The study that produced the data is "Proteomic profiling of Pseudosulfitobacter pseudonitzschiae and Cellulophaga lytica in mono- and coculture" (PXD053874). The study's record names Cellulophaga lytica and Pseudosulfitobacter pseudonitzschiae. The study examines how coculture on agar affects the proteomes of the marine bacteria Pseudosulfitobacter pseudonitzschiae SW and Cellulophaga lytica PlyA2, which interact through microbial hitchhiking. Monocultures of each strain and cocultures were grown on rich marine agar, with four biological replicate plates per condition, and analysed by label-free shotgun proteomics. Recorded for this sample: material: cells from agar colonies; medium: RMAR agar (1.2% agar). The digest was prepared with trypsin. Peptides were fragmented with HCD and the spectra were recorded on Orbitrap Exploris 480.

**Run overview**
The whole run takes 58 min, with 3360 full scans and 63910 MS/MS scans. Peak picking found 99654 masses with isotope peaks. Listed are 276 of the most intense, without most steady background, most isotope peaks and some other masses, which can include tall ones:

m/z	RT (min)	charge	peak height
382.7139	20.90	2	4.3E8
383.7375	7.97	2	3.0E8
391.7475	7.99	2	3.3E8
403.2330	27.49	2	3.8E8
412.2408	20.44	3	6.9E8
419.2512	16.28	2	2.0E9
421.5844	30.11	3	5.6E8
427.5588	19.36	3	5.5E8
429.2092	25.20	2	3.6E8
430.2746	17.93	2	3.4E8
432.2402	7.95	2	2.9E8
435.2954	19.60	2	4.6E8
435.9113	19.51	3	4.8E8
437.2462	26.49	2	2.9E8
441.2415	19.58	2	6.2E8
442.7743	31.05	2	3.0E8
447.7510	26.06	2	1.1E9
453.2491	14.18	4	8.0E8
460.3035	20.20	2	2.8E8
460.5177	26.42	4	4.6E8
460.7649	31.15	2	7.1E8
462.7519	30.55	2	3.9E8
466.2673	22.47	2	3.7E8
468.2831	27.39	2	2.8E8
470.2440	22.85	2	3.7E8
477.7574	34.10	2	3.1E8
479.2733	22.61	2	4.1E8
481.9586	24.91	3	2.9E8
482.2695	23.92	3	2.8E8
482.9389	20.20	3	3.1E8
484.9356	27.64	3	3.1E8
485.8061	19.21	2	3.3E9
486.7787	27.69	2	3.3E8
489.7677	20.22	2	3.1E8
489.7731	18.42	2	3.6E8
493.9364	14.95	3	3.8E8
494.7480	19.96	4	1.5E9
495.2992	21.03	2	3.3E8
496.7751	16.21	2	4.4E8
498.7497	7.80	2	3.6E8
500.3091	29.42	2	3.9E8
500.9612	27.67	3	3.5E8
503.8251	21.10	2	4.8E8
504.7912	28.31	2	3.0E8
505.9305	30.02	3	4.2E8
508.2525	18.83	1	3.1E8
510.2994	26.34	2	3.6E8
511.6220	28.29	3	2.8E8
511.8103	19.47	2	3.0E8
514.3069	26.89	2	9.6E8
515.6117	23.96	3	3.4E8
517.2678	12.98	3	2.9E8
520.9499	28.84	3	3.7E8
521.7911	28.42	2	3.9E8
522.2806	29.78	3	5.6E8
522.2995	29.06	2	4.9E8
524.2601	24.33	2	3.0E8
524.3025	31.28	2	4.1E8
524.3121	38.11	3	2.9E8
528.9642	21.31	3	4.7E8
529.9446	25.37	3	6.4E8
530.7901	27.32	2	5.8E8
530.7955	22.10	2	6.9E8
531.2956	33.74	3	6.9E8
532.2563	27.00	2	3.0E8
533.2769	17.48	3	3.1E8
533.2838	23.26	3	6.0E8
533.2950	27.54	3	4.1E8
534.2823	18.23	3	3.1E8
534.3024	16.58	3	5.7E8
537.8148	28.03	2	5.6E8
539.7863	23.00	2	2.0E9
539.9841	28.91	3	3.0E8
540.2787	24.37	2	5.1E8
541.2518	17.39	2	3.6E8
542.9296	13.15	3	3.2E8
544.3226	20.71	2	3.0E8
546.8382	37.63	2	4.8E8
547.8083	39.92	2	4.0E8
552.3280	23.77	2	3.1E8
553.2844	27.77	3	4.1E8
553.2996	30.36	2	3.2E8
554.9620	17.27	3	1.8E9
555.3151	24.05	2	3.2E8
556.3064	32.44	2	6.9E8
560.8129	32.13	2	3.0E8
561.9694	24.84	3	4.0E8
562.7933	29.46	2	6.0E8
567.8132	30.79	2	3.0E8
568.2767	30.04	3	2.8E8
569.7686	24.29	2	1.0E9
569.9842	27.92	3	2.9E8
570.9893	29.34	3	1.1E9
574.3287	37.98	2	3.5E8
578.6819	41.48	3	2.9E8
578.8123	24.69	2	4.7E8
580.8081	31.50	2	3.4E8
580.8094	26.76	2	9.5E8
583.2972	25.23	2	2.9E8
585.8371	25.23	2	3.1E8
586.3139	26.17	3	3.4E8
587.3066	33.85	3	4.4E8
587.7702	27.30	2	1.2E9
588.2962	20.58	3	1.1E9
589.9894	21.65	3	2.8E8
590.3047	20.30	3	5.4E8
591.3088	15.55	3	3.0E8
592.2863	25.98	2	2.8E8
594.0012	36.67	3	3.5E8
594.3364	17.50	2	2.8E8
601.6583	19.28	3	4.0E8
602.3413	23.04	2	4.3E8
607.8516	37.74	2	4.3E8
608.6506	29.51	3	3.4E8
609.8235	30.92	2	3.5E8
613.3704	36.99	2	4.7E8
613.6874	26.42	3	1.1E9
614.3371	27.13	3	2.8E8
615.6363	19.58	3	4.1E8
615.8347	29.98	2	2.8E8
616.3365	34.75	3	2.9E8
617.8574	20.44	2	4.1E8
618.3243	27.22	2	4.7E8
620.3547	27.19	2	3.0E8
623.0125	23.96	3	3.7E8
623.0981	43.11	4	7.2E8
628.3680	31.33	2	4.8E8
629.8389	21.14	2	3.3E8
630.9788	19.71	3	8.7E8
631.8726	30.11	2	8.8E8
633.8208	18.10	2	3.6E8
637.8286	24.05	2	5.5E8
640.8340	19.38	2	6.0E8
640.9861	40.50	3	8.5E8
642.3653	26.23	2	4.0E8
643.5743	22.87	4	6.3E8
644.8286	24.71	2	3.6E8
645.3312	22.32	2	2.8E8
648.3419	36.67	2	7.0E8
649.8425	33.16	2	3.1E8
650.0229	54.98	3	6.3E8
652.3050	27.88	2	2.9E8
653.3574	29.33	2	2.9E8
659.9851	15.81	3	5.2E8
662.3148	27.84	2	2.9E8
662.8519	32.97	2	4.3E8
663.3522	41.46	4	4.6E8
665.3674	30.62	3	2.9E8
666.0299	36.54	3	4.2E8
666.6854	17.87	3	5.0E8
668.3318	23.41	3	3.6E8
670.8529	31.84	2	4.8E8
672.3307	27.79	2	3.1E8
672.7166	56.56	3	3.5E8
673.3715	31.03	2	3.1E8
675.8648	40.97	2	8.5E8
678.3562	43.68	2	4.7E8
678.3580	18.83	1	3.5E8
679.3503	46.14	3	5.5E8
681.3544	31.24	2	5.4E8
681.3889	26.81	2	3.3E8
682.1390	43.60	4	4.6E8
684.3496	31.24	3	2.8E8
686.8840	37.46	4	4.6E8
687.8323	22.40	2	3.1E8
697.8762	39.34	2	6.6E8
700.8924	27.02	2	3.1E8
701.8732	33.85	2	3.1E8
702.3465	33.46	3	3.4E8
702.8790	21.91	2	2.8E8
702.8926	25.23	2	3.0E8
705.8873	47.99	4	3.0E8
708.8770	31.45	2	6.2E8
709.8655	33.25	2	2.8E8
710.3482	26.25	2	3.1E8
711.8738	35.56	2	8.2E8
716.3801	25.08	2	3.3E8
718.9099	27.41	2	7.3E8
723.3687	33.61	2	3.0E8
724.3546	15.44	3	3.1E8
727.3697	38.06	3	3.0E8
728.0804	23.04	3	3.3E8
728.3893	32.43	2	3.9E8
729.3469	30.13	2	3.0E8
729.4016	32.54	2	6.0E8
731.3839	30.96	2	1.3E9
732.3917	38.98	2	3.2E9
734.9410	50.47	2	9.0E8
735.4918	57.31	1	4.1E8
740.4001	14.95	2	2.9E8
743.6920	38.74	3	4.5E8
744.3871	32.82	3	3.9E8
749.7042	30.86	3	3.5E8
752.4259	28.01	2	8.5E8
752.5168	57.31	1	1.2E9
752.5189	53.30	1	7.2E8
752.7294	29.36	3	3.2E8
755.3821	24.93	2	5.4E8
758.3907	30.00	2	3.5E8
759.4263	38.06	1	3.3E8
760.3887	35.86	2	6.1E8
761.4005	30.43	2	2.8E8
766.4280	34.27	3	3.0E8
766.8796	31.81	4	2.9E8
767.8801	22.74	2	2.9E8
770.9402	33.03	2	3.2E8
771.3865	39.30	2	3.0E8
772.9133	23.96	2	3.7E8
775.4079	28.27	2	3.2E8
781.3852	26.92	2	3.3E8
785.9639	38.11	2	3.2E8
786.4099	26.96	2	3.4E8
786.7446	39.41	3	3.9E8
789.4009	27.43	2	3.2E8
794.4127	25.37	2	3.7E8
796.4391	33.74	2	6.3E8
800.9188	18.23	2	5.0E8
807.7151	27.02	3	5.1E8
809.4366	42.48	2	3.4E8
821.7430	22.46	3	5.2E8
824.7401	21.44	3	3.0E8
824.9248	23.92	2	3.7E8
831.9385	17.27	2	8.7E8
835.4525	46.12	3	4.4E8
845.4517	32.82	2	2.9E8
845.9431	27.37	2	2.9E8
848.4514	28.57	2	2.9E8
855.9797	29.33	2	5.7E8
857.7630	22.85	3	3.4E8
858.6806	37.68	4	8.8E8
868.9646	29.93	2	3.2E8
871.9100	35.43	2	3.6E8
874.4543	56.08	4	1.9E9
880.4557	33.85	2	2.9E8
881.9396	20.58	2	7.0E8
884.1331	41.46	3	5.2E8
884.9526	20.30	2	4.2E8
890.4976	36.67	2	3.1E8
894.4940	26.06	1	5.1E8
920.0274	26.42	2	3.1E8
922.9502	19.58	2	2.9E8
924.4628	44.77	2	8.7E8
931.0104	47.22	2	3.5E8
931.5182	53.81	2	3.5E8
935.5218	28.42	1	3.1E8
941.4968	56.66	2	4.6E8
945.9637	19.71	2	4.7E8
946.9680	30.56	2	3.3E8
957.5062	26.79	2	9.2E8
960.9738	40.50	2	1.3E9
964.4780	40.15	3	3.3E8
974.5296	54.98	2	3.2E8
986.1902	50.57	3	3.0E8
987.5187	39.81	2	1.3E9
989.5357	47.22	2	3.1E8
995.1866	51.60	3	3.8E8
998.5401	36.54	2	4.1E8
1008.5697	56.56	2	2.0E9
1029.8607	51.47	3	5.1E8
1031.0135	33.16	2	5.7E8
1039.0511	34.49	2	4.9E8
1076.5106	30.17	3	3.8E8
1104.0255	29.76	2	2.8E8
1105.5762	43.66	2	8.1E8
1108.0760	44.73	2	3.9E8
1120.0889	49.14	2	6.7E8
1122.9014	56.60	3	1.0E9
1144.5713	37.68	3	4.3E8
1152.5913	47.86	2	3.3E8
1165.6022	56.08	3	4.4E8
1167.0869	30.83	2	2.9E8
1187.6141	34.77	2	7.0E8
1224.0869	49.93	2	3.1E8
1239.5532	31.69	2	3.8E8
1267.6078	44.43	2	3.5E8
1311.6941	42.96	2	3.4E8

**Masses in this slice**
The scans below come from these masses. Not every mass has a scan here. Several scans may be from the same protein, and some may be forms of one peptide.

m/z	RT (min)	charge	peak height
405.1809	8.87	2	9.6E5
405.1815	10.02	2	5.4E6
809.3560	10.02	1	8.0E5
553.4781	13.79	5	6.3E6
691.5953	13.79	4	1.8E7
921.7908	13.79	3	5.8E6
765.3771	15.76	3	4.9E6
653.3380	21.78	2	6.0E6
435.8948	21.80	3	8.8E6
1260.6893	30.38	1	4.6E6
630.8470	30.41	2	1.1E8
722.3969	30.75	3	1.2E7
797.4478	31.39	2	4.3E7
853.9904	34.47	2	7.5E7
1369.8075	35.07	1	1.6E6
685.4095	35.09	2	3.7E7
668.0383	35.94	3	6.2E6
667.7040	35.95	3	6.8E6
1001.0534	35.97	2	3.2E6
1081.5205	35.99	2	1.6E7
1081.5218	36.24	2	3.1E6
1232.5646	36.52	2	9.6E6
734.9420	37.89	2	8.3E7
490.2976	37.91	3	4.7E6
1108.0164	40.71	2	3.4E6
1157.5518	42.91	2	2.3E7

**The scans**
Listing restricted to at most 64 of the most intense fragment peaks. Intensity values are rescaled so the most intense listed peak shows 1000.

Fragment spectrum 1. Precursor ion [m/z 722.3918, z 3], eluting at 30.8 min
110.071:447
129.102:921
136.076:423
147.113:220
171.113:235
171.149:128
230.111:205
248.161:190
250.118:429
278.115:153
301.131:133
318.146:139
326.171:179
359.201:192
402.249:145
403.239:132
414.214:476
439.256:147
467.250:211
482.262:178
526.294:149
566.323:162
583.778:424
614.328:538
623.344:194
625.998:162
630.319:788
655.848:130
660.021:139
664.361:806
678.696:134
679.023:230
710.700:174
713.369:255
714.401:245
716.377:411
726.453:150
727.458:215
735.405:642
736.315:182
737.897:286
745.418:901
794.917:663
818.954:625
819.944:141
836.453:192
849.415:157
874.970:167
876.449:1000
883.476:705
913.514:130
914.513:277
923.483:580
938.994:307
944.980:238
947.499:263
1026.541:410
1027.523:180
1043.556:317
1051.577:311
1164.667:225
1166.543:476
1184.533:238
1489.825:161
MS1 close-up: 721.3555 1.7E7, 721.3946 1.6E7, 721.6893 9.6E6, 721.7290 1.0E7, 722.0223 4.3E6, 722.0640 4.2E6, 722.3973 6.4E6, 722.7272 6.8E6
Sequence: LGTQEFPEVLKSTPGVYATK
ID confidence: high, 99%
What each peak is: 129.102: y1-H2O; 136.076: immonium Y; 147.113: y1; 171.113: b2; 248.161: y2; 326.171: PEV internal; 359.201: y7-H2O^2+; 439.256: PEVL internal; 482.262: y4; 526.294: y10^2+; 716.377: prec-H2O^3+; 735.405: y7; 745.418: y14^2+; 818.954: y15^2+; 836.453: y8; 874.970: y16-NH3^2+; 883.476: y16^2+; 923.483: y9; 938.994: y17-NH3^2+; 947.499: y17^2+; 1026.541: y19^2+; 1051.577: y10; 1164.667: y11; 1489.825: y14

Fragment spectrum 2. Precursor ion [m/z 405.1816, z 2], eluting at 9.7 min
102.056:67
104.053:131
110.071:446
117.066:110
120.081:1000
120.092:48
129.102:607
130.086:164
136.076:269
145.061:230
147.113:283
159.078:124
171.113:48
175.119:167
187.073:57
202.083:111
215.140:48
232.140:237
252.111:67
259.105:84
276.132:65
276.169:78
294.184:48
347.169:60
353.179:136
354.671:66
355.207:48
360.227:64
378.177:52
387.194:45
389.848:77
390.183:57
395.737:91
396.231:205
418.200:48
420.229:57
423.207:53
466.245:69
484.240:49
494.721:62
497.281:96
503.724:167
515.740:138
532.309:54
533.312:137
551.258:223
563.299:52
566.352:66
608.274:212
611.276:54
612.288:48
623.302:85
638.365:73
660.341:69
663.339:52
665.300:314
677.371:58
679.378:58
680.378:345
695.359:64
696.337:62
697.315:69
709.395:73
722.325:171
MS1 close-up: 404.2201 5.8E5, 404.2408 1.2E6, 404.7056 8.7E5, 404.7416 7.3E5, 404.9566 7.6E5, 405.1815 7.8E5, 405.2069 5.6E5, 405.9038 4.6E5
Sequence: SGGGFGDGR
ID confidence: high, 99%
What each peak is: 117.066: a2; 120.081: immonium F; 145.061: b2; 175.119: y1; 202.083: b3; 232.140: y2; 259.105: b4; 276.132: y5^2+; 347.169: y3; 551.258: y5; 608.274: y6; 665.300: y7; 722.325: y8

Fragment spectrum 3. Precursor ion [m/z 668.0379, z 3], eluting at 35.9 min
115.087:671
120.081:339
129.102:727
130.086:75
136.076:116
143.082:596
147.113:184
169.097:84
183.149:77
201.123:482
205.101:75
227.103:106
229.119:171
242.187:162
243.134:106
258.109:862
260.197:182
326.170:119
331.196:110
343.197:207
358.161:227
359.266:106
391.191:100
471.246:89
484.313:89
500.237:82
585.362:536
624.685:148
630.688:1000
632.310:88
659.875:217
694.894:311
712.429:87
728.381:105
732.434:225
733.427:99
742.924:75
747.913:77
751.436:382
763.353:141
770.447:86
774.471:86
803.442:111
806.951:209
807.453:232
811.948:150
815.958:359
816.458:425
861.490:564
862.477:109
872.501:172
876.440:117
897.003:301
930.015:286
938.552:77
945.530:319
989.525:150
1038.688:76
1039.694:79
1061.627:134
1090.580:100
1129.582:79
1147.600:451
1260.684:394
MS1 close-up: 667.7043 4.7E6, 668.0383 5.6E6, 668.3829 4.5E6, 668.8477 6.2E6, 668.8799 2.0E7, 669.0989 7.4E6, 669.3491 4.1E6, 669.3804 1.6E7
Sequence: AADIELKLGTQEFPEVLK picked at isotope +1
ID confidence: high, 99%
What each peak is: 115.087: a2; 120.081: immonium F; 129.102: y1-H2O; 130.086: y1-NH3; 143.082: b2; 147.113: y1; 201.123: DI-CO internal; 227.103: PE internal; 229.119: DI internal; 242.187: y2-H2O; 243.134: IE internal; 258.109: b3; 260.197: y2; 326.170: PEV internal; 358.161: DIE internal; 359.266: y3; 471.246: DIEL internal; 484.313: IELK internal; 500.237: b5; 585.362: y5; 694.894: y12^2+; 732.434: y6; 742.924: y13-NH3^2+; 751.436: y13^2+; 806.951: y14-H2O^2+; 807.453: y14-H2O^2+ isotope; 815.958: y14^2+; 816.458: y14^2+ isotope; 872.501: y15^2+; 930.015: y16^2+; 989.525: y8; 1090.580: y9; 1129.582: y10-H2O; 1147.600: y10; 1260.684: y11

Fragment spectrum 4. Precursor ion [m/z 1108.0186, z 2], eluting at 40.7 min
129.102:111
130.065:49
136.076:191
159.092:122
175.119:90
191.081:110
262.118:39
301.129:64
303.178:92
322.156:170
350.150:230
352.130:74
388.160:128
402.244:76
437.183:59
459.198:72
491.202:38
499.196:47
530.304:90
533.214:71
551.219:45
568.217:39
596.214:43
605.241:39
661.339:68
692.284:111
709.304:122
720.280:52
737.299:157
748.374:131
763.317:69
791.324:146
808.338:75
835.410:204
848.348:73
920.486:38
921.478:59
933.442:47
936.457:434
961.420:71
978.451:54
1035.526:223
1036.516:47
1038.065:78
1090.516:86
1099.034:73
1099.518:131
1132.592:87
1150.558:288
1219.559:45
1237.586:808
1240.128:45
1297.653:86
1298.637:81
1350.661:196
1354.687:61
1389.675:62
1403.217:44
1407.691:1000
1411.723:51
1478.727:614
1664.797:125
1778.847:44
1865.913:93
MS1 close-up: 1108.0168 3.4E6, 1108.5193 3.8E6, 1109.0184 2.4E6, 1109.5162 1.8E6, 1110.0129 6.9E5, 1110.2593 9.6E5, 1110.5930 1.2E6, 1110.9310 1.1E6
Sequence: YWSNWAGLSDVTSSMQVQR
ID confidence: high, 99%
What each peak is: 136.076: immonium Y; 159.092: immonium W; 175.119: y1; 301.129: NW internal; 303.178: y2; 322.156: a2; 350.150: b2; 388.160: WSN internal; 402.244: y3; 437.183: b3; 459.198: SNWA internal; 530.304: y4; 533.214: b4-H2O; 551.219: b4; 661.339: y5; 709.304: a5; 720.280: b5-NH3; 737.299: b5; 748.374: y6; 791.324: b6-NH3; 808.338: b6; 835.410: y7; 848.348: b7-NH3; 933.442: y17^2+; 936.457: y8; 961.420: b8-NH3; 978.451: b8; 1035.526: y9; 1099.518: prec-NH3^2+; 1150.558: y10; 1219.559: y11-H2O; 1237.586: y11; 1350.661: y12; 1389.675: y13-H2O; 1407.691: y13; 1478.727: y14; 1664.797: y15; 1778.847: y16

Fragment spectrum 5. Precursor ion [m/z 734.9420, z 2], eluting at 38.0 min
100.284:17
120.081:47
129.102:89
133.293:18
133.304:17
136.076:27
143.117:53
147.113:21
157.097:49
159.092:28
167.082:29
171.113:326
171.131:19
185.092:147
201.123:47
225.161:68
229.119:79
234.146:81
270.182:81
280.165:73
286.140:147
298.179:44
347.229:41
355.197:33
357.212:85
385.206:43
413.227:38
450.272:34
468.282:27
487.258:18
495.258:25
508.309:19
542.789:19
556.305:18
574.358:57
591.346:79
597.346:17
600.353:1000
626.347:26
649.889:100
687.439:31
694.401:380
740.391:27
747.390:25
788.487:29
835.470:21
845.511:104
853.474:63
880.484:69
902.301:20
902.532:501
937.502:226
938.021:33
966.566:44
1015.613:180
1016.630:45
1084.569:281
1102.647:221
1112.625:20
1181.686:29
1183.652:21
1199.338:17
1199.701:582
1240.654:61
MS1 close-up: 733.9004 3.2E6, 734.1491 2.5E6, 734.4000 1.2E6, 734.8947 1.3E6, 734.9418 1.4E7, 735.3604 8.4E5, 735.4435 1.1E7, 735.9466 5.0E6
Sequence: VAVPSIGGTINILSK
ID confidence: high, 99%
What each peak is: 129.102: y1-H2O; 143.117: a2; 147.113: y1; 157.097: PS-CO internal; 167.082: PS-H2O internal; 171.113: b2; 185.092: PS internal; 201.123: SI internal; 234.146: y2; 270.182: b3; 280.165: PSI-H2O internal; 298.179: PSI internal; 347.229: y3; 355.197: AVPS internal; 508.309: y10^2+; 574.358: y5; 591.346: y12-H2O^2+; 600.353: y12^2+; 649.889: y13^2+; 687.439: y6; 788.487: y7; 845.511: y8; 902.532: y9; 1015.613: y10; 1102.647: y11; 1181.686: y12-H2O; 1199.701: y12

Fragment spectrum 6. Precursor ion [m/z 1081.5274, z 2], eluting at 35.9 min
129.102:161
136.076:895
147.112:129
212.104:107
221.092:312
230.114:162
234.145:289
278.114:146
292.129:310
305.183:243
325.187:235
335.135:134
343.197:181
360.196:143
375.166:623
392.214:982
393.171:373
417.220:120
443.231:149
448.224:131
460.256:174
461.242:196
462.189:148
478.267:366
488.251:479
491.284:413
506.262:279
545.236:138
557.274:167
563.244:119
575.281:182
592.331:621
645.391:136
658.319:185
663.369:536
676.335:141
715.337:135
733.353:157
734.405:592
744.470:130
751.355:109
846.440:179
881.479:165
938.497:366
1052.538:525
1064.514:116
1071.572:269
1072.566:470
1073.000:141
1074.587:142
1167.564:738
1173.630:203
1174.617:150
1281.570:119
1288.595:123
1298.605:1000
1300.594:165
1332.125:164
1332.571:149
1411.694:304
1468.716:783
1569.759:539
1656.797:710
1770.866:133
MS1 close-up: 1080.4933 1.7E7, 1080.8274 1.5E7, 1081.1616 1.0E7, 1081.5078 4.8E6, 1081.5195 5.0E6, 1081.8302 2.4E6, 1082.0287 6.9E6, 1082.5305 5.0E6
Sequence: YGATLSTGLMDNGFAATVSASK
ID confidence: high, 99%
What each peak is: 129.102: y1-H2O; 136.076: immonium Y; 147.112: y1; 212.104: GAT-H2O internal; 221.092: b2; 230.114: GAT internal; 234.145: y2; 292.129: b3; 305.183: y3; 343.197: GATL internal; 375.166: b4-H2O; 392.214: y4; 478.267: a5; 488.251: b5-H2O; 491.284: y5; 506.262: b5; 575.281: b6-H2O; 592.331: y6; 663.369: y7; 676.335: b7-H2O; 733.353: b8-H2O; 734.405: y8; 846.440: b9-H2O; 881.479: y9; 938.497: y10; 1052.538: y11; 1167.564: y12; 1281.570: b13; 1298.605: y13; 1411.694: y14; 1468.716: y15; 1569.759: y16; 1656.797: y17

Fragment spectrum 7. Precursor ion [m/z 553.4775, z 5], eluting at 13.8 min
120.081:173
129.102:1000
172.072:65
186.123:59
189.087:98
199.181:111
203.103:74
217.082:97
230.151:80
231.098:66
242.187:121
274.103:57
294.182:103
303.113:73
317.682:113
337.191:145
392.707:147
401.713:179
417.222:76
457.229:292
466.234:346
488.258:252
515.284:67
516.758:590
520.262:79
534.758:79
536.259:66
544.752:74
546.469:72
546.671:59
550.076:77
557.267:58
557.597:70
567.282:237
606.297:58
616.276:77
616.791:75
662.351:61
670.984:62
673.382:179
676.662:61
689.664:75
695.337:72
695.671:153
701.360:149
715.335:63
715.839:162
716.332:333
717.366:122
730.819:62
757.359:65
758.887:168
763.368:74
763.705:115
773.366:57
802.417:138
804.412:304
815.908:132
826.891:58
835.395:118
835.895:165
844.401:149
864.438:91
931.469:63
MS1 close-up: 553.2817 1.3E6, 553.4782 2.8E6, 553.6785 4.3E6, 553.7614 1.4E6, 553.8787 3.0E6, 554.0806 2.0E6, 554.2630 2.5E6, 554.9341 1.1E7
Sequence: LKSEGFGQTKPLDDNTTEEGKAQNR
ID confidence: high, 99%
What each peak is: 120.081: immonium F; 186.123: GK internal; 189.087: SE-CO internal; 203.103: TT internal; 217.082: SE internal; 230.151: TK internal; 231.098: TE internal; 242.187: b2; 274.103: SEG internal; 337.191: y6^2+; 392.707: y7-H2O^2+; 401.713: y7^2+; 417.222: y3; 457.229: y8-H2O^2+; 466.234: y8^2+; 488.258: y4; 515.284: b5; 516.758: y9^2+; 550.076: prec-NH3^5+; 567.282: y10^2+; 662.351: b6; 673.382: y6; 730.819: y13-NH3^2+; 758.887: b14^2+; 802.417: y7; 815.908: b15^2+; 835.395: y15-H2O^2+; 835.895: y15-H2O^2+ isotope; 844.401: y15^2+; 931.469: y8

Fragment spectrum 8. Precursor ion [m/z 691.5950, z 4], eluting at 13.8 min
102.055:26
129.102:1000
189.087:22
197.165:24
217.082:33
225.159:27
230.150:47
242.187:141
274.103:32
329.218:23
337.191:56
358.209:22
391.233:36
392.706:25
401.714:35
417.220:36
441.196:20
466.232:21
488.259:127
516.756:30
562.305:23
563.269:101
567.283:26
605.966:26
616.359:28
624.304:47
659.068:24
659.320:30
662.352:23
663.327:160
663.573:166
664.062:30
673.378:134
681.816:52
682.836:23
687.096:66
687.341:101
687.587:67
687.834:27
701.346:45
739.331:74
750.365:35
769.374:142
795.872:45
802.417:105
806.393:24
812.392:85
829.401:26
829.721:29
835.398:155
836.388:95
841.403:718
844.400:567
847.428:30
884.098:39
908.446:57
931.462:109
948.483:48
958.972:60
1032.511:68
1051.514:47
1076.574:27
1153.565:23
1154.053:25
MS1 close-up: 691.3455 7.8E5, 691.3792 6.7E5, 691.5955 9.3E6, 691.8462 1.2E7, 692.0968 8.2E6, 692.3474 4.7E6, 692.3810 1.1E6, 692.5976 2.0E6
Same neutral mass as scan 7, in a different charge state and at about the same time. Shared peaks include that scan's y6^2+, y7, y7^2+, y8, y8^2+, y9^2+, y10^2+ and y15^2+.
Sequence: LKSEGFGQTKPLDDNTTEEGKAQNR
ID confidence: high, 99%
What each peak is: 102.055: immonium E; 189.087: SE-CO internal; 217.082: SE internal; 225.159: b2-NH3; 230.150: TK internal; 242.187: b2; 274.103: SEG internal; 329.218: b3; 337.191: y6^2+; 358.209: QTK internal; 392.706: y7-H2O^2+; 401.714: y7^2+; 417.220: y3; 441.196: PLDD internal; 466.232: y8^2+; 488.259: y4; 516.756: y9^2+; 563.269: y15^3+; 567.283: y10^2+; 605.966: y16^3+; 616.359: y5; 624.304: y11^2+; 662.352: b6; 663.327: y24^4+; 663.573: y24^4+ isotope; 673.378: y6; 681.816: y12^2+; 687.096: prec-H2O^4+; 687.341: prec-NH3^4+; 687.587: prec-NH3^4+ isotope; 687.834: prec-NH3^4+ 2nd isotope; 701.346: y19^3+; 739.331: y13^2+; 750.365: y20^3+; 769.374: y21^3+; 795.872: y14^2+; 802.417: y7; 812.392: y22^3+; 835.398: y15-H2O^2+; 841.403: y23^3+; 844.400: y15^2+; 847.428: b8; 884.098: y24^3+; 908.446: y16^2+; 931.462: y8; 948.483: b9; 958.972: y17^2+; 1032.511: y9; 1051.514: y19^2+; 1076.574: b10; 1153.565: y21^2+

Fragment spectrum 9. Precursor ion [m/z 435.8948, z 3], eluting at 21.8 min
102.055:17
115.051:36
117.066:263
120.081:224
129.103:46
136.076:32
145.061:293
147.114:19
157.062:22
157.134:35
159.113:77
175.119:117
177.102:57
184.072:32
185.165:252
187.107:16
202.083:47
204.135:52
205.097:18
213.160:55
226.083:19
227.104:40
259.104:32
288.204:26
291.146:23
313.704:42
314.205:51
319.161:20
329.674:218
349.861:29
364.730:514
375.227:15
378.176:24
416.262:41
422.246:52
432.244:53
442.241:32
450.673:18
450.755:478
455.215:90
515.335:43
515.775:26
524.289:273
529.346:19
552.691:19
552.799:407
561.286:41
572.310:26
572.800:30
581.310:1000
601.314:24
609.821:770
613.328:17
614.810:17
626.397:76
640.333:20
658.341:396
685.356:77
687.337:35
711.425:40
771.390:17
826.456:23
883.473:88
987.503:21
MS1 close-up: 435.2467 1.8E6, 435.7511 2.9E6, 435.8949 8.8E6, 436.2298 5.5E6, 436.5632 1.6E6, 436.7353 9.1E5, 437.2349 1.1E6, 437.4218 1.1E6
Compared with scan 2, this peptide measures about 496.31 Da heavier. Shared peaks include scan 2's b2, b3, b4 and y1. Shifted by that mass, divided by the ion's charge: scan 2's y5^2+ to 524.289 (y9^2+ here).
Sequence: SGGGFGDGRINLR
ID confidence: high, 99%
What each peak is: 115.051: GG internal; 117.066: a2; 120.081: immonium F; 145.061: b2; 175.119: y1; 177.102: GF-CO internal; 184.072: b3-H2O; 202.083: b3; 205.097: GF internal; 259.104: b4; 288.204: y2; 364.730: y6^2+; 422.246: y7^2+; 442.241: y8-NH3^2+; 450.755: y8^2+; 515.335: y4; 515.775: y9-NH3^2+; 524.289: y9^2+; 552.799: y10^2+; 572.310: y11-H2O^2+; 572.800: y11-NH3^2+; 581.310: y11^2+; 601.314: y12-NH3^2+; 609.821: y12^2+; 711.425: y6-NH3; 826.456: y7-NH3; 883.473: y8-NH3

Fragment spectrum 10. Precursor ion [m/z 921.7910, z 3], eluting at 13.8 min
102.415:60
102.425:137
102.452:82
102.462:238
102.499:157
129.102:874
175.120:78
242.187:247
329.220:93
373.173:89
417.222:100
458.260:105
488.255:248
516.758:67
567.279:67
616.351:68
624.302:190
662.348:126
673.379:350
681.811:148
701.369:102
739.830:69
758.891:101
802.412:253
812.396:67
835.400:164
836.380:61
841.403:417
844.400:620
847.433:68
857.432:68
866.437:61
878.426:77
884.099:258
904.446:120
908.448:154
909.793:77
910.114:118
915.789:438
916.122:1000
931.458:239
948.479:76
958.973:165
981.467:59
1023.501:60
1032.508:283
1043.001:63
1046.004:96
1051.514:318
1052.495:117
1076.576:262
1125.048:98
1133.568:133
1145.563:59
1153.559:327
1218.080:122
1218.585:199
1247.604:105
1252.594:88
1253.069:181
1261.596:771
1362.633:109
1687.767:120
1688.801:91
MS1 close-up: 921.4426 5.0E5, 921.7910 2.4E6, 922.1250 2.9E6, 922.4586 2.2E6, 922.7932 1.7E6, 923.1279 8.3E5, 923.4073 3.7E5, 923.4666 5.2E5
The same neutral mass as scan 7, in a different charge state and at about the same time. Recurring here: that scan's y3, y4, y6, y7, y8, y9^2+, y10^2+ and y15^2+.
Sequence: LKSEGFGQTKPLDDNTTEEGKAQNR
ID confidence: high, 99%
What each peak is: 175.120: y1; 242.187: b2; 329.220: b3; 417.222: y3; 458.260: b4; 488.255: y4; 516.758: y9^2+; 567.279: y10^2+; 616.351: y5; 624.302: y11^2+; 662.348: b6; 673.379: y6; 681.811: y12^2+; 701.369: b13^2+; 758.891: b14^2+; 802.412: y7; 835.400: y15-H2O^2+; 841.403: y23^3+; 844.400: y15^2+; 847.433: b8; 857.432: b16-H2O^2+; 866.437: b16^2+; 884.099: y24^3+; 908.448: y16^2+; 915.789: prec-H2O^3+; 916.122: prec-NH3^3+; 931.458: y8; 948.479: b9; 958.973: y17^2+; 981.467: b18^2+; 1032.508: y9; 1043.001: y19-NH3^2+; 1046.004: b19^2+; 1051.514: y19^2+; 1076.576: b10; 1125.048: y20^2+; 1133.568: y10; 1153.559: y21^2+; 1218.080: y22^2+; 1218.585: y22^2+ isotope; 1247.604: y11; 1252.594: y23-H2O^2+; 1253.069: y23-NH3^2+; 1261.596: y23^2+; 1362.633: y12; 1687.767: y15

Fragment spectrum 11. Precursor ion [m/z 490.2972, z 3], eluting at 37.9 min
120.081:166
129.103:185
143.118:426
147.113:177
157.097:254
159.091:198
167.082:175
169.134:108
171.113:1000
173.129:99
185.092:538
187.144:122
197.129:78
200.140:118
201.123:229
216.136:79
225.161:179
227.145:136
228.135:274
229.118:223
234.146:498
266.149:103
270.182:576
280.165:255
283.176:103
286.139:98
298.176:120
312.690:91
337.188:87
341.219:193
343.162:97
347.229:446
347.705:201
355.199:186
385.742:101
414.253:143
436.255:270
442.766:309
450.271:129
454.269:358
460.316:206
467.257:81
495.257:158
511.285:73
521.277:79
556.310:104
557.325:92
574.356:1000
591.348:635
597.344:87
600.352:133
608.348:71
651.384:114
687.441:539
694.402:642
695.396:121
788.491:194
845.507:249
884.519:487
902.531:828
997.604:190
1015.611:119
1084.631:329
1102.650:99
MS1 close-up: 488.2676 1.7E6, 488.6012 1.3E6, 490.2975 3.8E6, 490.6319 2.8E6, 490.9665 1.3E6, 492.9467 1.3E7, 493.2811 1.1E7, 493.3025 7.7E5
The same neutral mass as scan 5, at another charge and at about the same time. Shared peaks include that scan's y5, y6, y7, y8, y9, y10, y11 and y12^2+.
Sequence: VAVPSIGGTINILSK
ID confidence: high, 99%
What each peak is: 129.103: y1-H2O; 143.118: a2; 147.113: y1; 157.097: PS-CO internal; 167.082: PS-H2O internal; 169.134: VP-CO internal; 171.113: b2; 173.129: SI-CO internal; 185.092: PS internal; 197.129: VP internal; 200.140: IN-CO internal; 201.123: SI internal; 216.136: y2-H2O; 228.135: IN internal; 234.146: y2; 270.182: b3; 280.165: PSI-H2O internal; 298.176: PSI internal; 341.219: INI internal; 347.229: y3; 355.199: AVPS internal; 385.742: y7-H2O^2+; 414.253: y8-H2O^2+; 436.255: b5-H2O; 442.766: y9-H2O^2+; 454.269: b5; 460.316: y4; 557.325: y5-NH3; 574.356: y5; 591.348: y12-H2O^2+; 600.352: y12^2+; 687.441: y6; 788.491: y7; 845.507: y8; 884.519: y9-H2O; 902.531: y9; 997.604: y10-H2O; 1015.611: y10; 1084.631: y11-H2O; 1102.650: y11

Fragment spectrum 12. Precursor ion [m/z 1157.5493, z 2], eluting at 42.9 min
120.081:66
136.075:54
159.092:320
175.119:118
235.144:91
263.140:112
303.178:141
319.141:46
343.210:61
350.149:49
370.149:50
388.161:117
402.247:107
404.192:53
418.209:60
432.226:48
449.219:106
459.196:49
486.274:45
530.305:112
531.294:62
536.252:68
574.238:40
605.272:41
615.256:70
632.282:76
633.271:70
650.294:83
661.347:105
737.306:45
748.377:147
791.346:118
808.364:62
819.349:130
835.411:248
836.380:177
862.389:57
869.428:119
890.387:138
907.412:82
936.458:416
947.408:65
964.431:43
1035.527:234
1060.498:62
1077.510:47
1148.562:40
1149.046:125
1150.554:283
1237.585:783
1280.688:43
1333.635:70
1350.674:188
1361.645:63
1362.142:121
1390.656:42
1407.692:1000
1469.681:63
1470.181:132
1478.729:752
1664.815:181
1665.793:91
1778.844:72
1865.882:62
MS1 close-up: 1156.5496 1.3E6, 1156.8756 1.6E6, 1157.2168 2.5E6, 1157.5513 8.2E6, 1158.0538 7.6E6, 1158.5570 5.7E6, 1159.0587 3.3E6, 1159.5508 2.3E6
Relative to scan 4, the neutral mass is about 99.06 Da heavier. Shared peaks include that scan's y9, y10, y11, y12, y13, y14, y15 and y16. Moved by the same mass: that scan's b2 to 449.219 (b3 here), b3 to 536.252 (b4 here), b4 to 650.294 (b5 here), b5 to 836.380 (b6 here), b6 to 907.412 (b7 here).
Sequence: VYWSNWAGLSDVTSSMQVQR
ID confidence: high, 99%
What each peak is: 136.075: immonium Y; 159.092: immonium W; 175.119: y1; 235.144: a2; 263.140: b2; 303.178: y2; 350.149: YW internal; 370.149: WSN-H2O internal; 388.161: WSN internal; 402.247: y3; 449.219: b3; 459.196: SNWA internal; 530.305: y4; 536.252: b4; 574.238: WSNW internal; 632.282: b5-H2O; 633.271: b5-NH3; 650.294: b5; 661.347: y5; 748.377: y6; 819.349: b6-NH3; 835.411: y7; 836.380: b6; 890.387: b7-NH3; 907.412: b7; 936.458: y8; 947.408: b8-NH3; 964.431: b8; 1035.527: y9; 1060.498: b9-NH3; 1077.510: b9; 1149.046: prec-NH3^2+; 1150.554: y10; 1237.585: y11; 1333.635: y12-NH3; 1350.674: y12; 1390.656: y13-NH3; 1407.692: y13; 1478.729: y14; 1664.815: y15; 1778.844: y16; 1865.882: y17
Apparently also in the isolation window: IGFNVSEGPEIEDDWHNFTALNLPEYHPAR (3+), giving 343.210: y3; 432.226: b4; 531.294: b5; 869.428: y7

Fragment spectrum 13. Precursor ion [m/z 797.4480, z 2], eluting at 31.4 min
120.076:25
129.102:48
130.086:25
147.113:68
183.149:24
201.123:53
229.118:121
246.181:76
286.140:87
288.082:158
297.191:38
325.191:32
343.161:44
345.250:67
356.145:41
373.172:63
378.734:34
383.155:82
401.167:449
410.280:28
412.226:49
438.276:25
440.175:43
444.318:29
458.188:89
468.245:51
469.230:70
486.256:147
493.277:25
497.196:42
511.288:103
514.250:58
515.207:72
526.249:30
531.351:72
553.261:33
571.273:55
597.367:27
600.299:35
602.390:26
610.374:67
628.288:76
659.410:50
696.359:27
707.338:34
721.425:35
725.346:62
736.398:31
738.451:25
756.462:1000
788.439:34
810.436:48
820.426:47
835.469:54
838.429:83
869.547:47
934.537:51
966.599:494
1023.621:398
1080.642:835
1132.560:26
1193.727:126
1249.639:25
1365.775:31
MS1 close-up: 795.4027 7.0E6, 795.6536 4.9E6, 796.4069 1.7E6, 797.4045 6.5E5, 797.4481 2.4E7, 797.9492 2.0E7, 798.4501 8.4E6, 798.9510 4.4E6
Sequence: LDGDLGGPLPGASVVVK
ID confidence: high, 99%
What each peak is: 129.102: y1-H2O; 130.086: y1-NH3; 147.113: y1; 201.123: a2; 229.118: b2; 246.181: y2; 286.140: b3; 288.082: DGD internal; 343.161: GDLG internal; 345.250: y3; 373.172: a4; 378.734: y8^2+; 383.155: b4-H2O; 401.167: b4; 444.318: y4; 486.256: a5; 511.288: PGASVV internal; 514.250: b5; 531.351: y5; 553.261: b6-H2O; 571.273: b6; 597.367: y13^2+; 600.299: a7; 602.390: y6; 628.288: b7; 659.410: y7; 707.338: b8-H2O; 725.346: b8; 738.451: y8-H2O; 756.462: y8; 788.439: prec-H2O^2+; 810.436: a9; 820.426: b9-H2O; 838.429: b9; 869.547: y9; 966.599: y10; 1023.621: y11; 1080.642: y12; 1132.560: b13-H2O; 1193.727: y13; 1249.639: b14; 1365.775: y15

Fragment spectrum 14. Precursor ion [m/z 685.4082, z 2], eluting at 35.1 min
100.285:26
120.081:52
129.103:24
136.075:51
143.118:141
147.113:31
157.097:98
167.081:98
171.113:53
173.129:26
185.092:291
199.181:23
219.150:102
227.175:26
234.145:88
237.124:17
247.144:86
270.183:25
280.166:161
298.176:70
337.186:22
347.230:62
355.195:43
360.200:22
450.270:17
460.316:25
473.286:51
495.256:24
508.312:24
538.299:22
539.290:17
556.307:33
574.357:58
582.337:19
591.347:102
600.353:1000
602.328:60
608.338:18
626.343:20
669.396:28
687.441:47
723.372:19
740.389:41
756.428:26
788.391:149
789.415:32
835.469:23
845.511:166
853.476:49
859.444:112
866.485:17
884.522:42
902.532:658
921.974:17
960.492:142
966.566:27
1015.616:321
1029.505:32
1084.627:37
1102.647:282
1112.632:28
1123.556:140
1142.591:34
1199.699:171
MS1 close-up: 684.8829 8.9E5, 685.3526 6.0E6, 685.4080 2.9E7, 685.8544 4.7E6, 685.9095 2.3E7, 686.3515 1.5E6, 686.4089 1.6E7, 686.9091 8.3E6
Against scan 5, this peptide measures about 99.07 Da lighter. Shared peaks include that scan's y6, y8, y9, y10, y10^2+, y11, y12 and y12^2+. Moved by the same mass: that scan's b3 to 171.113 (b2 here).
Sequence: AVPSIGGTINILSK
ID confidence: high, 99%
What each peak is: 129.103: y1-H2O; 143.118: a2; 147.113: y1; 157.097: PS-CO internal; 167.081: PS-H2O internal; 171.113: b2; 185.092: PS internal; 199.181: IL-CO internal; 227.175: IL internal; 234.145: y2; 280.166: PSI-H2O internal; 298.176: PSI internal; 337.186: b4-H2O; 347.230: y3; 355.195: b4; 450.270: b5-H2O; 460.316: y4; 508.312: y10^2+; 574.357: y5; 591.347: y12-H2O^2+; 600.353: y12^2+; 687.441: y6; 845.511: y8; 884.522: y9-H2O; 902.532: y9; 1015.616: y10; 1084.627: y11-H2O; 1102.647: y11; 1199.699: y12

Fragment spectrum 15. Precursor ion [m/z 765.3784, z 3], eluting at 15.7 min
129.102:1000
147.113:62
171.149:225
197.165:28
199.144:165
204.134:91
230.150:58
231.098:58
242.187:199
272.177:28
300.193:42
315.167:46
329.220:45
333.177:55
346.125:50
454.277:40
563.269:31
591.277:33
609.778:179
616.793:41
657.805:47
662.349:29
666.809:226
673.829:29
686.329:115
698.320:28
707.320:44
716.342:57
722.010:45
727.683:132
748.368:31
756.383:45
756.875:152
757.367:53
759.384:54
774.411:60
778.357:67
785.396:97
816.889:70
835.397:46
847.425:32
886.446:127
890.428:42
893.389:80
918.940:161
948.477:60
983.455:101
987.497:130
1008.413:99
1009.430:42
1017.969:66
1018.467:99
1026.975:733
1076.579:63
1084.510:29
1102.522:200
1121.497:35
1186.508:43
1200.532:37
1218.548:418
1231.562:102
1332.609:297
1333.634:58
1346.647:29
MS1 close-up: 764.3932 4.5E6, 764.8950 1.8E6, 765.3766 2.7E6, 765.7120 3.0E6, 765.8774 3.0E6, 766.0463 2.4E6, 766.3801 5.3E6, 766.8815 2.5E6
Compared with scan 8, the neutral mass is about 469.24 Da lighter. The peaks in common include that scan's b2, b3, b6, b8, b9 and b10. Shifted by that mass, divided by the ion's charge: that scan's y6 to 204.134 (y2 here), y7 to 333.177 (y3 here), y9 to 563.269 (y5 here), y15^2+ to 609.778 (y11^2+ here), y16^2+ to 673.829 (y12^2+ here).
Sequence: LKSEGFGQTKPLDDNTTEEGK
ID confidence: high, 99%
What each peak is: 129.102: y1-H2O; 147.113: y1; 204.134: y2; 230.150: TK internal; 231.098: TE internal; 242.187: b2; 315.167: y3-H2O; 329.220: b3; 333.177: y3; 563.269: y5; 609.778: y11^2+; 662.349: b6; 673.829: y12^2+; 727.683: y20^3+; 759.384: prec-H2O^3+; 778.357: y7; 816.889: y15^2+; 847.425: b8; 890.428: y16^2+; 893.389: y8; 918.940: y17^2+; 948.477: b9; 983.455: y18^2+; 1008.413: y9; 1017.969: y19-H2O^2+; 1018.467: y19-NH3^2+; 1026.975: y19^2+; 1076.579: b10; 1121.497: y10; 1200.532: y11-H2O; 1218.548: y11; 1346.647: y12

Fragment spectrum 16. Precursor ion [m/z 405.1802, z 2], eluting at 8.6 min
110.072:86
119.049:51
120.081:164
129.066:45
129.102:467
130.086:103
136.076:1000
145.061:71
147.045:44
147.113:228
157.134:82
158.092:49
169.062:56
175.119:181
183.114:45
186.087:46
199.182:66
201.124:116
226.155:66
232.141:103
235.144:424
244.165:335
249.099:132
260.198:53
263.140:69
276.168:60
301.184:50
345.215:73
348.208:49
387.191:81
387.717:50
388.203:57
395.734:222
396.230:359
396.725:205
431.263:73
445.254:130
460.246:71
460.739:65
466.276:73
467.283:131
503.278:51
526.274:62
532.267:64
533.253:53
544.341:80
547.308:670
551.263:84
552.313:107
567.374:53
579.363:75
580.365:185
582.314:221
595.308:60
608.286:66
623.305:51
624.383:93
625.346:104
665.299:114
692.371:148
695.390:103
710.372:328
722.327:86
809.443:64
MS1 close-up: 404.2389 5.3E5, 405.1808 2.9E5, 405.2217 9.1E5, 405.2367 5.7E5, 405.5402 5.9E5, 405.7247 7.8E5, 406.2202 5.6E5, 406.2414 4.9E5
The same precursor as scan 2. Recurring here: scan 2's b2, y1, y2, y5, y6, y7 and y8.
Sequence: SGGGFGDGR
ID confidence: fairly high, 90%
What each peak is: 120.081: immonium F; 145.061: b2; 158.092: y1-NH3; 175.119: y1; 232.141: y2; 533.253: y5-H2O; 551.263: y5; 608.286: y6; 665.299: y7; 722.327: y8

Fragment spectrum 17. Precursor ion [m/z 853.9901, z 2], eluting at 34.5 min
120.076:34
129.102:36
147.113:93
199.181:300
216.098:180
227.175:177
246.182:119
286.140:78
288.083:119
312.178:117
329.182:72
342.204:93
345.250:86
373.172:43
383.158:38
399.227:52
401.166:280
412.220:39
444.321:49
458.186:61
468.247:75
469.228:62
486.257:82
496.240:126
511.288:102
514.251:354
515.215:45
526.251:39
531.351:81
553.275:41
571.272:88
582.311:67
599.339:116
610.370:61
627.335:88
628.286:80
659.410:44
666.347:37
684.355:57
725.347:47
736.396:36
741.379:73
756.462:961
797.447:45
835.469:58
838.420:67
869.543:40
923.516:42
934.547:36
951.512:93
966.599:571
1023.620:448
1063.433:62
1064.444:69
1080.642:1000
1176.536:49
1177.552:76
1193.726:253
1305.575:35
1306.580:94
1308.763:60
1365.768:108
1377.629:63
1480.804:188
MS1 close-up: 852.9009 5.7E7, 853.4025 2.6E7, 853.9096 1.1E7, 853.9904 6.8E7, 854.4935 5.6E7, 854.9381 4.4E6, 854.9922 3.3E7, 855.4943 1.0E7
Relative to scan 13, this peptide measures about 113.08 Da heavier. The peaks in common include scan 13's y7, y8, y9, y10, y11, y12, y13 and y15. Shifted by that mass: that scan's b2 to 342.204 (b3 here), b3 to 399.227 (b4 here), b4 to 514.251 (b5 here), b5 to 627.335 (b6 here), b6 to 684.355 (b7 here).
Sequence: ILDGDLGGPLPGASVVVK
ID confidence: high, 99%
What each peak is: 129.102: y1-H2O; 147.113: y1; 199.181: a2; 216.098: GAS internal; 227.175: b2; 246.182: y2; 286.140: LDG internal; 288.083: DGD internal; 342.204: b3; 345.250: y3; 399.227: b4; 401.166: LDGD internal; 412.220: PGASV internal; 444.321: y4; 486.257: a5; 496.240: b5-H2O; 511.288: PGASVV internal; 514.251: b5; 531.351: y5; 599.339: a6; 627.335: b6; 659.410: y7; 666.347: b7-H2O; 684.355: b7; 741.379: b8; 756.462: y8; 797.447: y17^2+; 869.543: y9; 923.516: a10; 951.512: b10; 966.599: y10; 1023.620: y11; 1080.642: y12; 1193.726: y13; 1308.763: y14; 1365.768: y15; 1480.804: y16

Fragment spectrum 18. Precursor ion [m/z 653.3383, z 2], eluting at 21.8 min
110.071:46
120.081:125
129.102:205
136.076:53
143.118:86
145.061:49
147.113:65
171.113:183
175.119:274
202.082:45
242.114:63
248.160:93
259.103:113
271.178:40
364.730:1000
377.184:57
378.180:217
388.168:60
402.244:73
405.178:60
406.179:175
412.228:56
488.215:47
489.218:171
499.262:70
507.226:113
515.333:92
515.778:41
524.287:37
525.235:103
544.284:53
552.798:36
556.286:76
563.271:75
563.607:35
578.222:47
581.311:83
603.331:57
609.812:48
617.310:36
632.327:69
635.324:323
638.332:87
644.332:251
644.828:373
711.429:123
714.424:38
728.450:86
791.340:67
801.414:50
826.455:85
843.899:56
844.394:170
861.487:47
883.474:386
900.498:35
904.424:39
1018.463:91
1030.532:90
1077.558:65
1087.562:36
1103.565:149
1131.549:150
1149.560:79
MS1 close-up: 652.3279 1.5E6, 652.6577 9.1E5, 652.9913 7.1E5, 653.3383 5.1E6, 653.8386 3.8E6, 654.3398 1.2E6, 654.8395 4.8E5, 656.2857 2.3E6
Same neutral mass as scan 9, in a different charge state and at about the same time. Recurring here: that scan's b4, y1, y4, y6^2+, y9^2+, y10^2+, y11^2+ and y12^2+.
Sequence: SGGGFGDGRINLR
ID confidence: high, 99%
What each peak is: 120.081: immonium F; 145.061: b2; 175.119: y1; 202.082: b3; 259.103: b4; 271.178: y2-NH3; 364.730: y6^2+; 388.168: b5-H2O; 402.244: y3; 406.179: b5; 515.333: y4; 515.778: y9-NH3^2+; 524.287: y9^2+; 544.284: y10-NH3^2+; 552.798: y10^2+; 578.222: b7; 581.311: y11^2+; 609.812: y12^2+; 644.332: prec-H2O^2+; 644.828: prec-NH3^2+; 711.429: y6-NH3; 728.450: y6; 791.340: b9; 826.455: y7-NH3; 883.474: y8-NH3; 900.498: y8; 904.424: b10; 1018.463: b11; 1030.532: y9-NH3; 1087.562: y10-NH3; 1131.549: b12

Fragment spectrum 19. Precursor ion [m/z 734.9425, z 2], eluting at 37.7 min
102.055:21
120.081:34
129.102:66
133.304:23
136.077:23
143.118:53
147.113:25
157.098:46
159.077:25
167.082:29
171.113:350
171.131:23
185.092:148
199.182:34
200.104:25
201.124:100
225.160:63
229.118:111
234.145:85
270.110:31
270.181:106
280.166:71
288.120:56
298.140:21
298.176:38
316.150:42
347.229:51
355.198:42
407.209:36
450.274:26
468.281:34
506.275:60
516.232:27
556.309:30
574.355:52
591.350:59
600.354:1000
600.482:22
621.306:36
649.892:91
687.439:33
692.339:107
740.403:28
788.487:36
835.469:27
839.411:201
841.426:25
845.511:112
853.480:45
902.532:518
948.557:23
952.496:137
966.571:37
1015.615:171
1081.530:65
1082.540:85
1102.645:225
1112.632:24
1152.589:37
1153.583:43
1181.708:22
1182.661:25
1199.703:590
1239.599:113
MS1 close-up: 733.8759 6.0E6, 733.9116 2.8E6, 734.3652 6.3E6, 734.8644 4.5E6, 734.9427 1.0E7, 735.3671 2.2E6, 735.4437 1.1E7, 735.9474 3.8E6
Same neutral mass as scan 11, in a different charge state and at about the same time. The peaks in common include scan 11's y5, y6, y7, y8, y9, y10, y11 and y12^2+.
Sequence: VAVPSIGGTINILSK
ID confidence: high, 99%
What each peak is: 129.102: y1-H2O; 143.118: a2; 147.113: y1; 157.098: PS-CO internal; 159.077: GT internal; 167.082: PS-H2O internal; 171.113: b2; 185.092: PS internal; 201.124: SI internal; 234.145: y2; 270.181: b3; 280.166: PSI-H2O internal; 298.176: PSI internal; 347.229: y3; 355.198: AVPS internal; 574.355: y5; 591.350: y12-H2O^2+; 600.354: y12^2+; 649.892: y13^2+; 687.439: y6; 788.487: y7; 845.511: y8; 902.532: y9; 1015.615: y10; 1102.645: y11; 1199.703: y12

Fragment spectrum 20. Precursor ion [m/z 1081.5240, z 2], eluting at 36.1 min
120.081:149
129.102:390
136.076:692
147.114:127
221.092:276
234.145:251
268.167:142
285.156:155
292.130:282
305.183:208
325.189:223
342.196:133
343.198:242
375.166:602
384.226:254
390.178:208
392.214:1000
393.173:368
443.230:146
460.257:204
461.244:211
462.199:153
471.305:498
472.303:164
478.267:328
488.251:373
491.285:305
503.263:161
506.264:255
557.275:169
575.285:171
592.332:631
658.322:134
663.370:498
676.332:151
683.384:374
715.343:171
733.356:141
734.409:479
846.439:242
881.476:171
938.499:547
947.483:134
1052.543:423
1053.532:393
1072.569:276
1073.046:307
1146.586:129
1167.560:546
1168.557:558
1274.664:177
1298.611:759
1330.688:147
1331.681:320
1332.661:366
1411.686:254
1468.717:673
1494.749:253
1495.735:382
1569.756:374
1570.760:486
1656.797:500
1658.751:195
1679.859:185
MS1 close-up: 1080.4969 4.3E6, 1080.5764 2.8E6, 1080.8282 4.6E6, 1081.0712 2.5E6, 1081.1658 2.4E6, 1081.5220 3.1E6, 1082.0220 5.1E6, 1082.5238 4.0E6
The same precursor as scan 6 and at about the same time. Recurring here: scan 6's y10, y11, y12, y13, y14, y15, y16 and y17.
Sequence: YGATLSTGLMDNGFAATVSASK
ID confidence: high, 99%
What each peak is: 120.081: immonium F; 129.102: y1-H2O; 136.076: immonium Y; 147.114: y1; 221.092: b2; 234.145: y2; 292.130: b3; 305.183: y3; 343.198: GATL internal; 375.166: b4-H2O; 390.178: NGFA internal; 392.214: y4; 393.173: b4; 478.267: a5; 488.251: b5-H2O; 491.285: y5; 506.264: b5; 575.285: b6-H2O; 592.332: y6; 663.370: y7; 676.332: b7-H2O; 733.356: b8-H2O; 734.409: y8; 846.439: b9-H2O; 881.476: y9; 938.499: y10; 1052.543: y11; 1167.560: y12; 1168.557: y12 isotope; 1298.611: y13; 1411.686: y14; 1468.717: y15; 1569.756: y16; 1570.760: y16 isotope; 1656.797: y17

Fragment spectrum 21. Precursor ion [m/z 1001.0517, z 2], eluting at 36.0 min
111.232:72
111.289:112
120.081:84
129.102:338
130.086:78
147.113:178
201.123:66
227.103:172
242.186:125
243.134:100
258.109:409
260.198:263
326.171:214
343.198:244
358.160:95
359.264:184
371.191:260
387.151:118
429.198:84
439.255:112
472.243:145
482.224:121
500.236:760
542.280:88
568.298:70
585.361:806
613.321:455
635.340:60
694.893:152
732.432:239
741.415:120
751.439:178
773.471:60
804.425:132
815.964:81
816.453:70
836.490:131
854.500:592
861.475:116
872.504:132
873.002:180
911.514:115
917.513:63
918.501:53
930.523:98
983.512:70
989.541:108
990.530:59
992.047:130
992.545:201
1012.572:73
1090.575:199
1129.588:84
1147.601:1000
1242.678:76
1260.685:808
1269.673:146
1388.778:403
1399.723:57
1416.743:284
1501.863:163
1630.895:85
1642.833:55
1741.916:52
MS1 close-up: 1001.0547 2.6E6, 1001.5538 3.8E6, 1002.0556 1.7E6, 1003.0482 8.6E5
Sequence: AADIELKLGTQEFPEVLK
ID confidence: high, 99%
What each peak is: 120.081: immonium F; 129.102: y1-H2O; 130.086: y1-NH3; 147.113: y1; 227.103: PE internal; 242.186: y2-H2O; 243.134: IE internal; 258.109: b3; 260.198: y2; 326.171: PEV internal; 343.198: a4; 358.160: DIE internal; 359.264: y3; 371.191: b4; 429.198: ADIE internal; 439.255: PEVL internal; 472.243: a5; 482.224: b5-H2O; 500.236: b5; 585.361: y5; 613.321: b6; 635.340: b12^2+; 694.893: y12^2+; 732.432: y6; 741.415: b7; 751.439: y13^2+; 815.964: y14^2+; 836.490: b8-H2O; 854.500: b8; 861.475: y7; 872.504: y15^2+; 873.002: y15^2+ isotope; 911.514: b9; 989.541: y8; 992.047: prec-H2O^2+; 992.545: prec-NH3^2+; 1012.572: b10; 1090.575: y9; 1129.588: y10-H2O; 1147.601: y10; 1242.678: y11-H2O; 1260.685: y11; 1269.673: b12; 1388.778: y12; 1399.723: b13-NH3; 1416.743: b13; 1501.863: y13; 1630.895: y14; 1642.833: b15; 1741.916: b16

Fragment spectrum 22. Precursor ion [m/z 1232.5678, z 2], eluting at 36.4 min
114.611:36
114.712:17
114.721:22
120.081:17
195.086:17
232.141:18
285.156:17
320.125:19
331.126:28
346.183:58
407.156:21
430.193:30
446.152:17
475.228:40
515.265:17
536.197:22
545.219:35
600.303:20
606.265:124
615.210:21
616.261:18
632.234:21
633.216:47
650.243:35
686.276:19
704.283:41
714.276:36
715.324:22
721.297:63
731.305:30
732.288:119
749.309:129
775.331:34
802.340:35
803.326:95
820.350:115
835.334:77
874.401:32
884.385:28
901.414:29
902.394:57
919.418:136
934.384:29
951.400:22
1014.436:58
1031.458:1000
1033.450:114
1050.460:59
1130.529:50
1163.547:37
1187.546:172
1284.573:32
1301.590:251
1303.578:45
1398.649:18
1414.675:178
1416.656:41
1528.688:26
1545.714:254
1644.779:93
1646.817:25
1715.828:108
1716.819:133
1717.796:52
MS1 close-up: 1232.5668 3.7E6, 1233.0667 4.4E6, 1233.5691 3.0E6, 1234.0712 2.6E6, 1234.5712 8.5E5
Sequence: GFDSENVAVMINGVPVNDMENGR
ID confidence: high, 99%
What each peak is: 120.081: immonium F; 232.141: y2; 285.156: NVA internal; 320.125: b3; 331.126: SEN internal; 346.183: y3; 407.156: b4; 430.193: SENV internal; 446.152: DSEN internal; 475.228: y4; 536.197: b5; 606.265: y5; 632.234: b6-H2O; 633.216: b6-NH3; 650.243: b6; 721.297: y6; 731.305: b7-H2O; 732.288: b7-NH3; 749.309: b7; 802.340: b8-H2O; 803.326: b8-NH3; 820.350: b8; 835.334: y7; 901.414: b9-H2O; 902.394: b9-NH3; 919.418: b9; 1014.436: y9-NH3; 1031.458: y9; 1050.460: b10; 1130.529: y10; 1163.547: b11; 1187.546: y11; 1284.573: y12-NH3; 1301.590: y12; 1414.675: y13; 1416.656: b14-NH3; 1528.688: y14-NH3; 1545.714: y14; 1644.779: y15; 1715.828: y16; 1716.819: y16 isotope

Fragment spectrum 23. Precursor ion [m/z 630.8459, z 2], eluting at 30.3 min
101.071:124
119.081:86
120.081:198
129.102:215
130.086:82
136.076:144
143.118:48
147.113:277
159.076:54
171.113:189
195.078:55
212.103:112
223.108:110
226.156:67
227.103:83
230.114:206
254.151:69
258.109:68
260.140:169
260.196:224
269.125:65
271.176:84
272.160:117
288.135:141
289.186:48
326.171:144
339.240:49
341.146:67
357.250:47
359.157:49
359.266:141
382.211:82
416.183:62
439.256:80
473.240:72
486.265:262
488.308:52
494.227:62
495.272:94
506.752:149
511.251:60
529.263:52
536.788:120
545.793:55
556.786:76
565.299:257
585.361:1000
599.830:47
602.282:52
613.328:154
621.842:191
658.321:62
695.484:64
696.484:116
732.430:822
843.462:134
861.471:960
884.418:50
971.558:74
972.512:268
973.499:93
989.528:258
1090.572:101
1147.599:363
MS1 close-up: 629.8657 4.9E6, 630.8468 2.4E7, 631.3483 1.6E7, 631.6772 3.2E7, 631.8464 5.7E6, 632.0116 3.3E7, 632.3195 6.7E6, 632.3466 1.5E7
Relative to scan 21, the neutral mass is about 740.41 Da lighter. Recurring here: scan 21's y2, y3, y5, y6, y7, y8, y9 and y10. Moved by the same mass: that scan's b10 to 272.160 (b3 here), b12 to 529.263 (b5 here).
Sequence: LGTQEFPEVLK
ID confidence: high, 99%
What each peak is: 101.071: immonium Q; 120.081: immonium F; 129.102: y1-H2O; 130.086: y1-NH3; 143.118: a2; 147.113: y1; 159.076: GT internal; 171.113: b2; 212.103: TQ-H2O internal; 227.103: PE internal; 230.114: TQ internal; 254.151: b3-H2O; 258.109: QE internal; 260.196: y2; 272.160: b3; 326.171: PEV internal; 341.146: TQE-H2O internal; 359.157: TQE internal; 359.266: y3; 382.211: b4-H2O; 439.256: PEVL internal; 473.240: FPEV internal; 486.265: y8-H2O^2+; 488.308: y4; 495.272: y8^2+; 511.251: b5-H2O; 529.263: b5; 536.788: y9-H2O^2+; 545.793: y9^2+; 565.299: y10-H2O^2+; 585.361: y5; 621.842: prec-H2O^2+; 658.321: b6-H2O; 732.430: y6; 843.462: y7-H2O; 861.471: y7; 884.418: b8-H2O; 972.512: y8-NH3; 989.528: y8; 1090.572: y9; 1147.599: y10

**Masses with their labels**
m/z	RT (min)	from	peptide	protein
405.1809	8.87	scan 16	SGGGFGDGR	TonB-dependent receptor plug (F0REV6)
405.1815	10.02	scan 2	SGGGFGDGR	TonB-dependent receptor plug (F0REV6)
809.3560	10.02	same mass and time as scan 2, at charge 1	SGGGFGDGR	TonB-dependent receptor plug (F0REV6)
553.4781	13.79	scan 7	LKSEGFGQTKPLDDNTTEEGKAQNR	OmpA/MotB domain protein (F0RFS0)
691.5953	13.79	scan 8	LKSEGFGQTKPLDDNTTEEGKAQNR	OmpA/MotB domain protein (F0RFS0)
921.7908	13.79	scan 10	LKSEGFGQTKPLDDNTTEEGKAQNR	OmpA/MotB domain protein (F0RFS0)
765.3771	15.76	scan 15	LKSEGFGQTKPLDDNTTEEGK	OmpA/MotB domain protein (F0RFS0)
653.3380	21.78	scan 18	SGGGFGDGRINLR	TonB-dependent receptor plug (F0REV6)
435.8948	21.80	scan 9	SGGGFGDGRINLR	TonB-dependent receptor plug (F0REV6)
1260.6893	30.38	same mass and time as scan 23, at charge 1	LGTQEFPEVLK	TonB-dependent receptor plug (F0REV6)
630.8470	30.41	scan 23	LGTQEFPEVLK	TonB-dependent receptor plug (F0REV6)
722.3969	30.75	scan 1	LGTQEFPEVLKSTPGVYATK	TonB-dependent receptor plug (F0REV6)
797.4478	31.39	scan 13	LDGDLGGPLPGASVVVK	TonB-dependent receptor plug (F0REV6)
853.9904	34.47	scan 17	ILDGDLGGPLPGASVVVK	TonB-dependent receptor plug (F0REV6)
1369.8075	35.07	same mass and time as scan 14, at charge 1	AVPSIGGTINILSK	TonB-dependent receptor plug (F0REV6)
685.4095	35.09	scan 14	AVPSIGGTINILSK	TonB-dependent receptor plug (F0REV6)
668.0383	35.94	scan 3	AADIELKLGTQEFPEVLK picked at isotope +1	TonB-dependent receptor plug (F0REV6)
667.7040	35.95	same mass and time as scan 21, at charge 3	AADIELKLGTQEFPEVLK	TonB-dependent receptor plug (F0REV6)
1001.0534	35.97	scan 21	AADIELKLGTQEFPEVLK	TonB-dependent receptor plug (F0REV6)
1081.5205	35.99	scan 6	YGATLSTGLMDNGFAATVSASK	TonB-dependent receptor plug (F0REV6)
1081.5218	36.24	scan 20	YGATLSTGLMDNGFAATVSASK	TonB-dependent receptor plug (F0REV6)
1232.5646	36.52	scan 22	GFDSENVAVMINGVPVNDMENGR	TonB-dependent receptor plug (F0REV6)
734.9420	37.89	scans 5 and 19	VAVPSIGGTINILSK	TonB-dependent receptor plug (F0REV6)
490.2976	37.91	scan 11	VAVPSIGGTINILSK	TonB-dependent receptor plug (F0REV6)
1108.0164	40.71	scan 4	YWSNWAGLSDVTSSMQVQR	TonB-dependent receptor plug (F0REV6)
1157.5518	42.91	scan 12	VYWSNWAGLSDVTSSMQVQR	TonB-dependent receptor plug (F0REV6)

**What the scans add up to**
- Scans 1, 2, 3, 4, 5, 6, 9, 11, 12, 13, 14, 16, 17, 18, 19, 20, 21, 22 and 23: 13 peptides of TonB-dependent receptor plug (Celly_1082, F0REV6). These scans cover residues 28-45, 126-208, 215-229 and 251-272 of its 843 residues.
- Scans 7, 8, 10 and 15: 2 peptides of OmpA/MotB domain protein (Celly_2225, F0RFS0). These scans cover residues 312-336 of its 343 residues.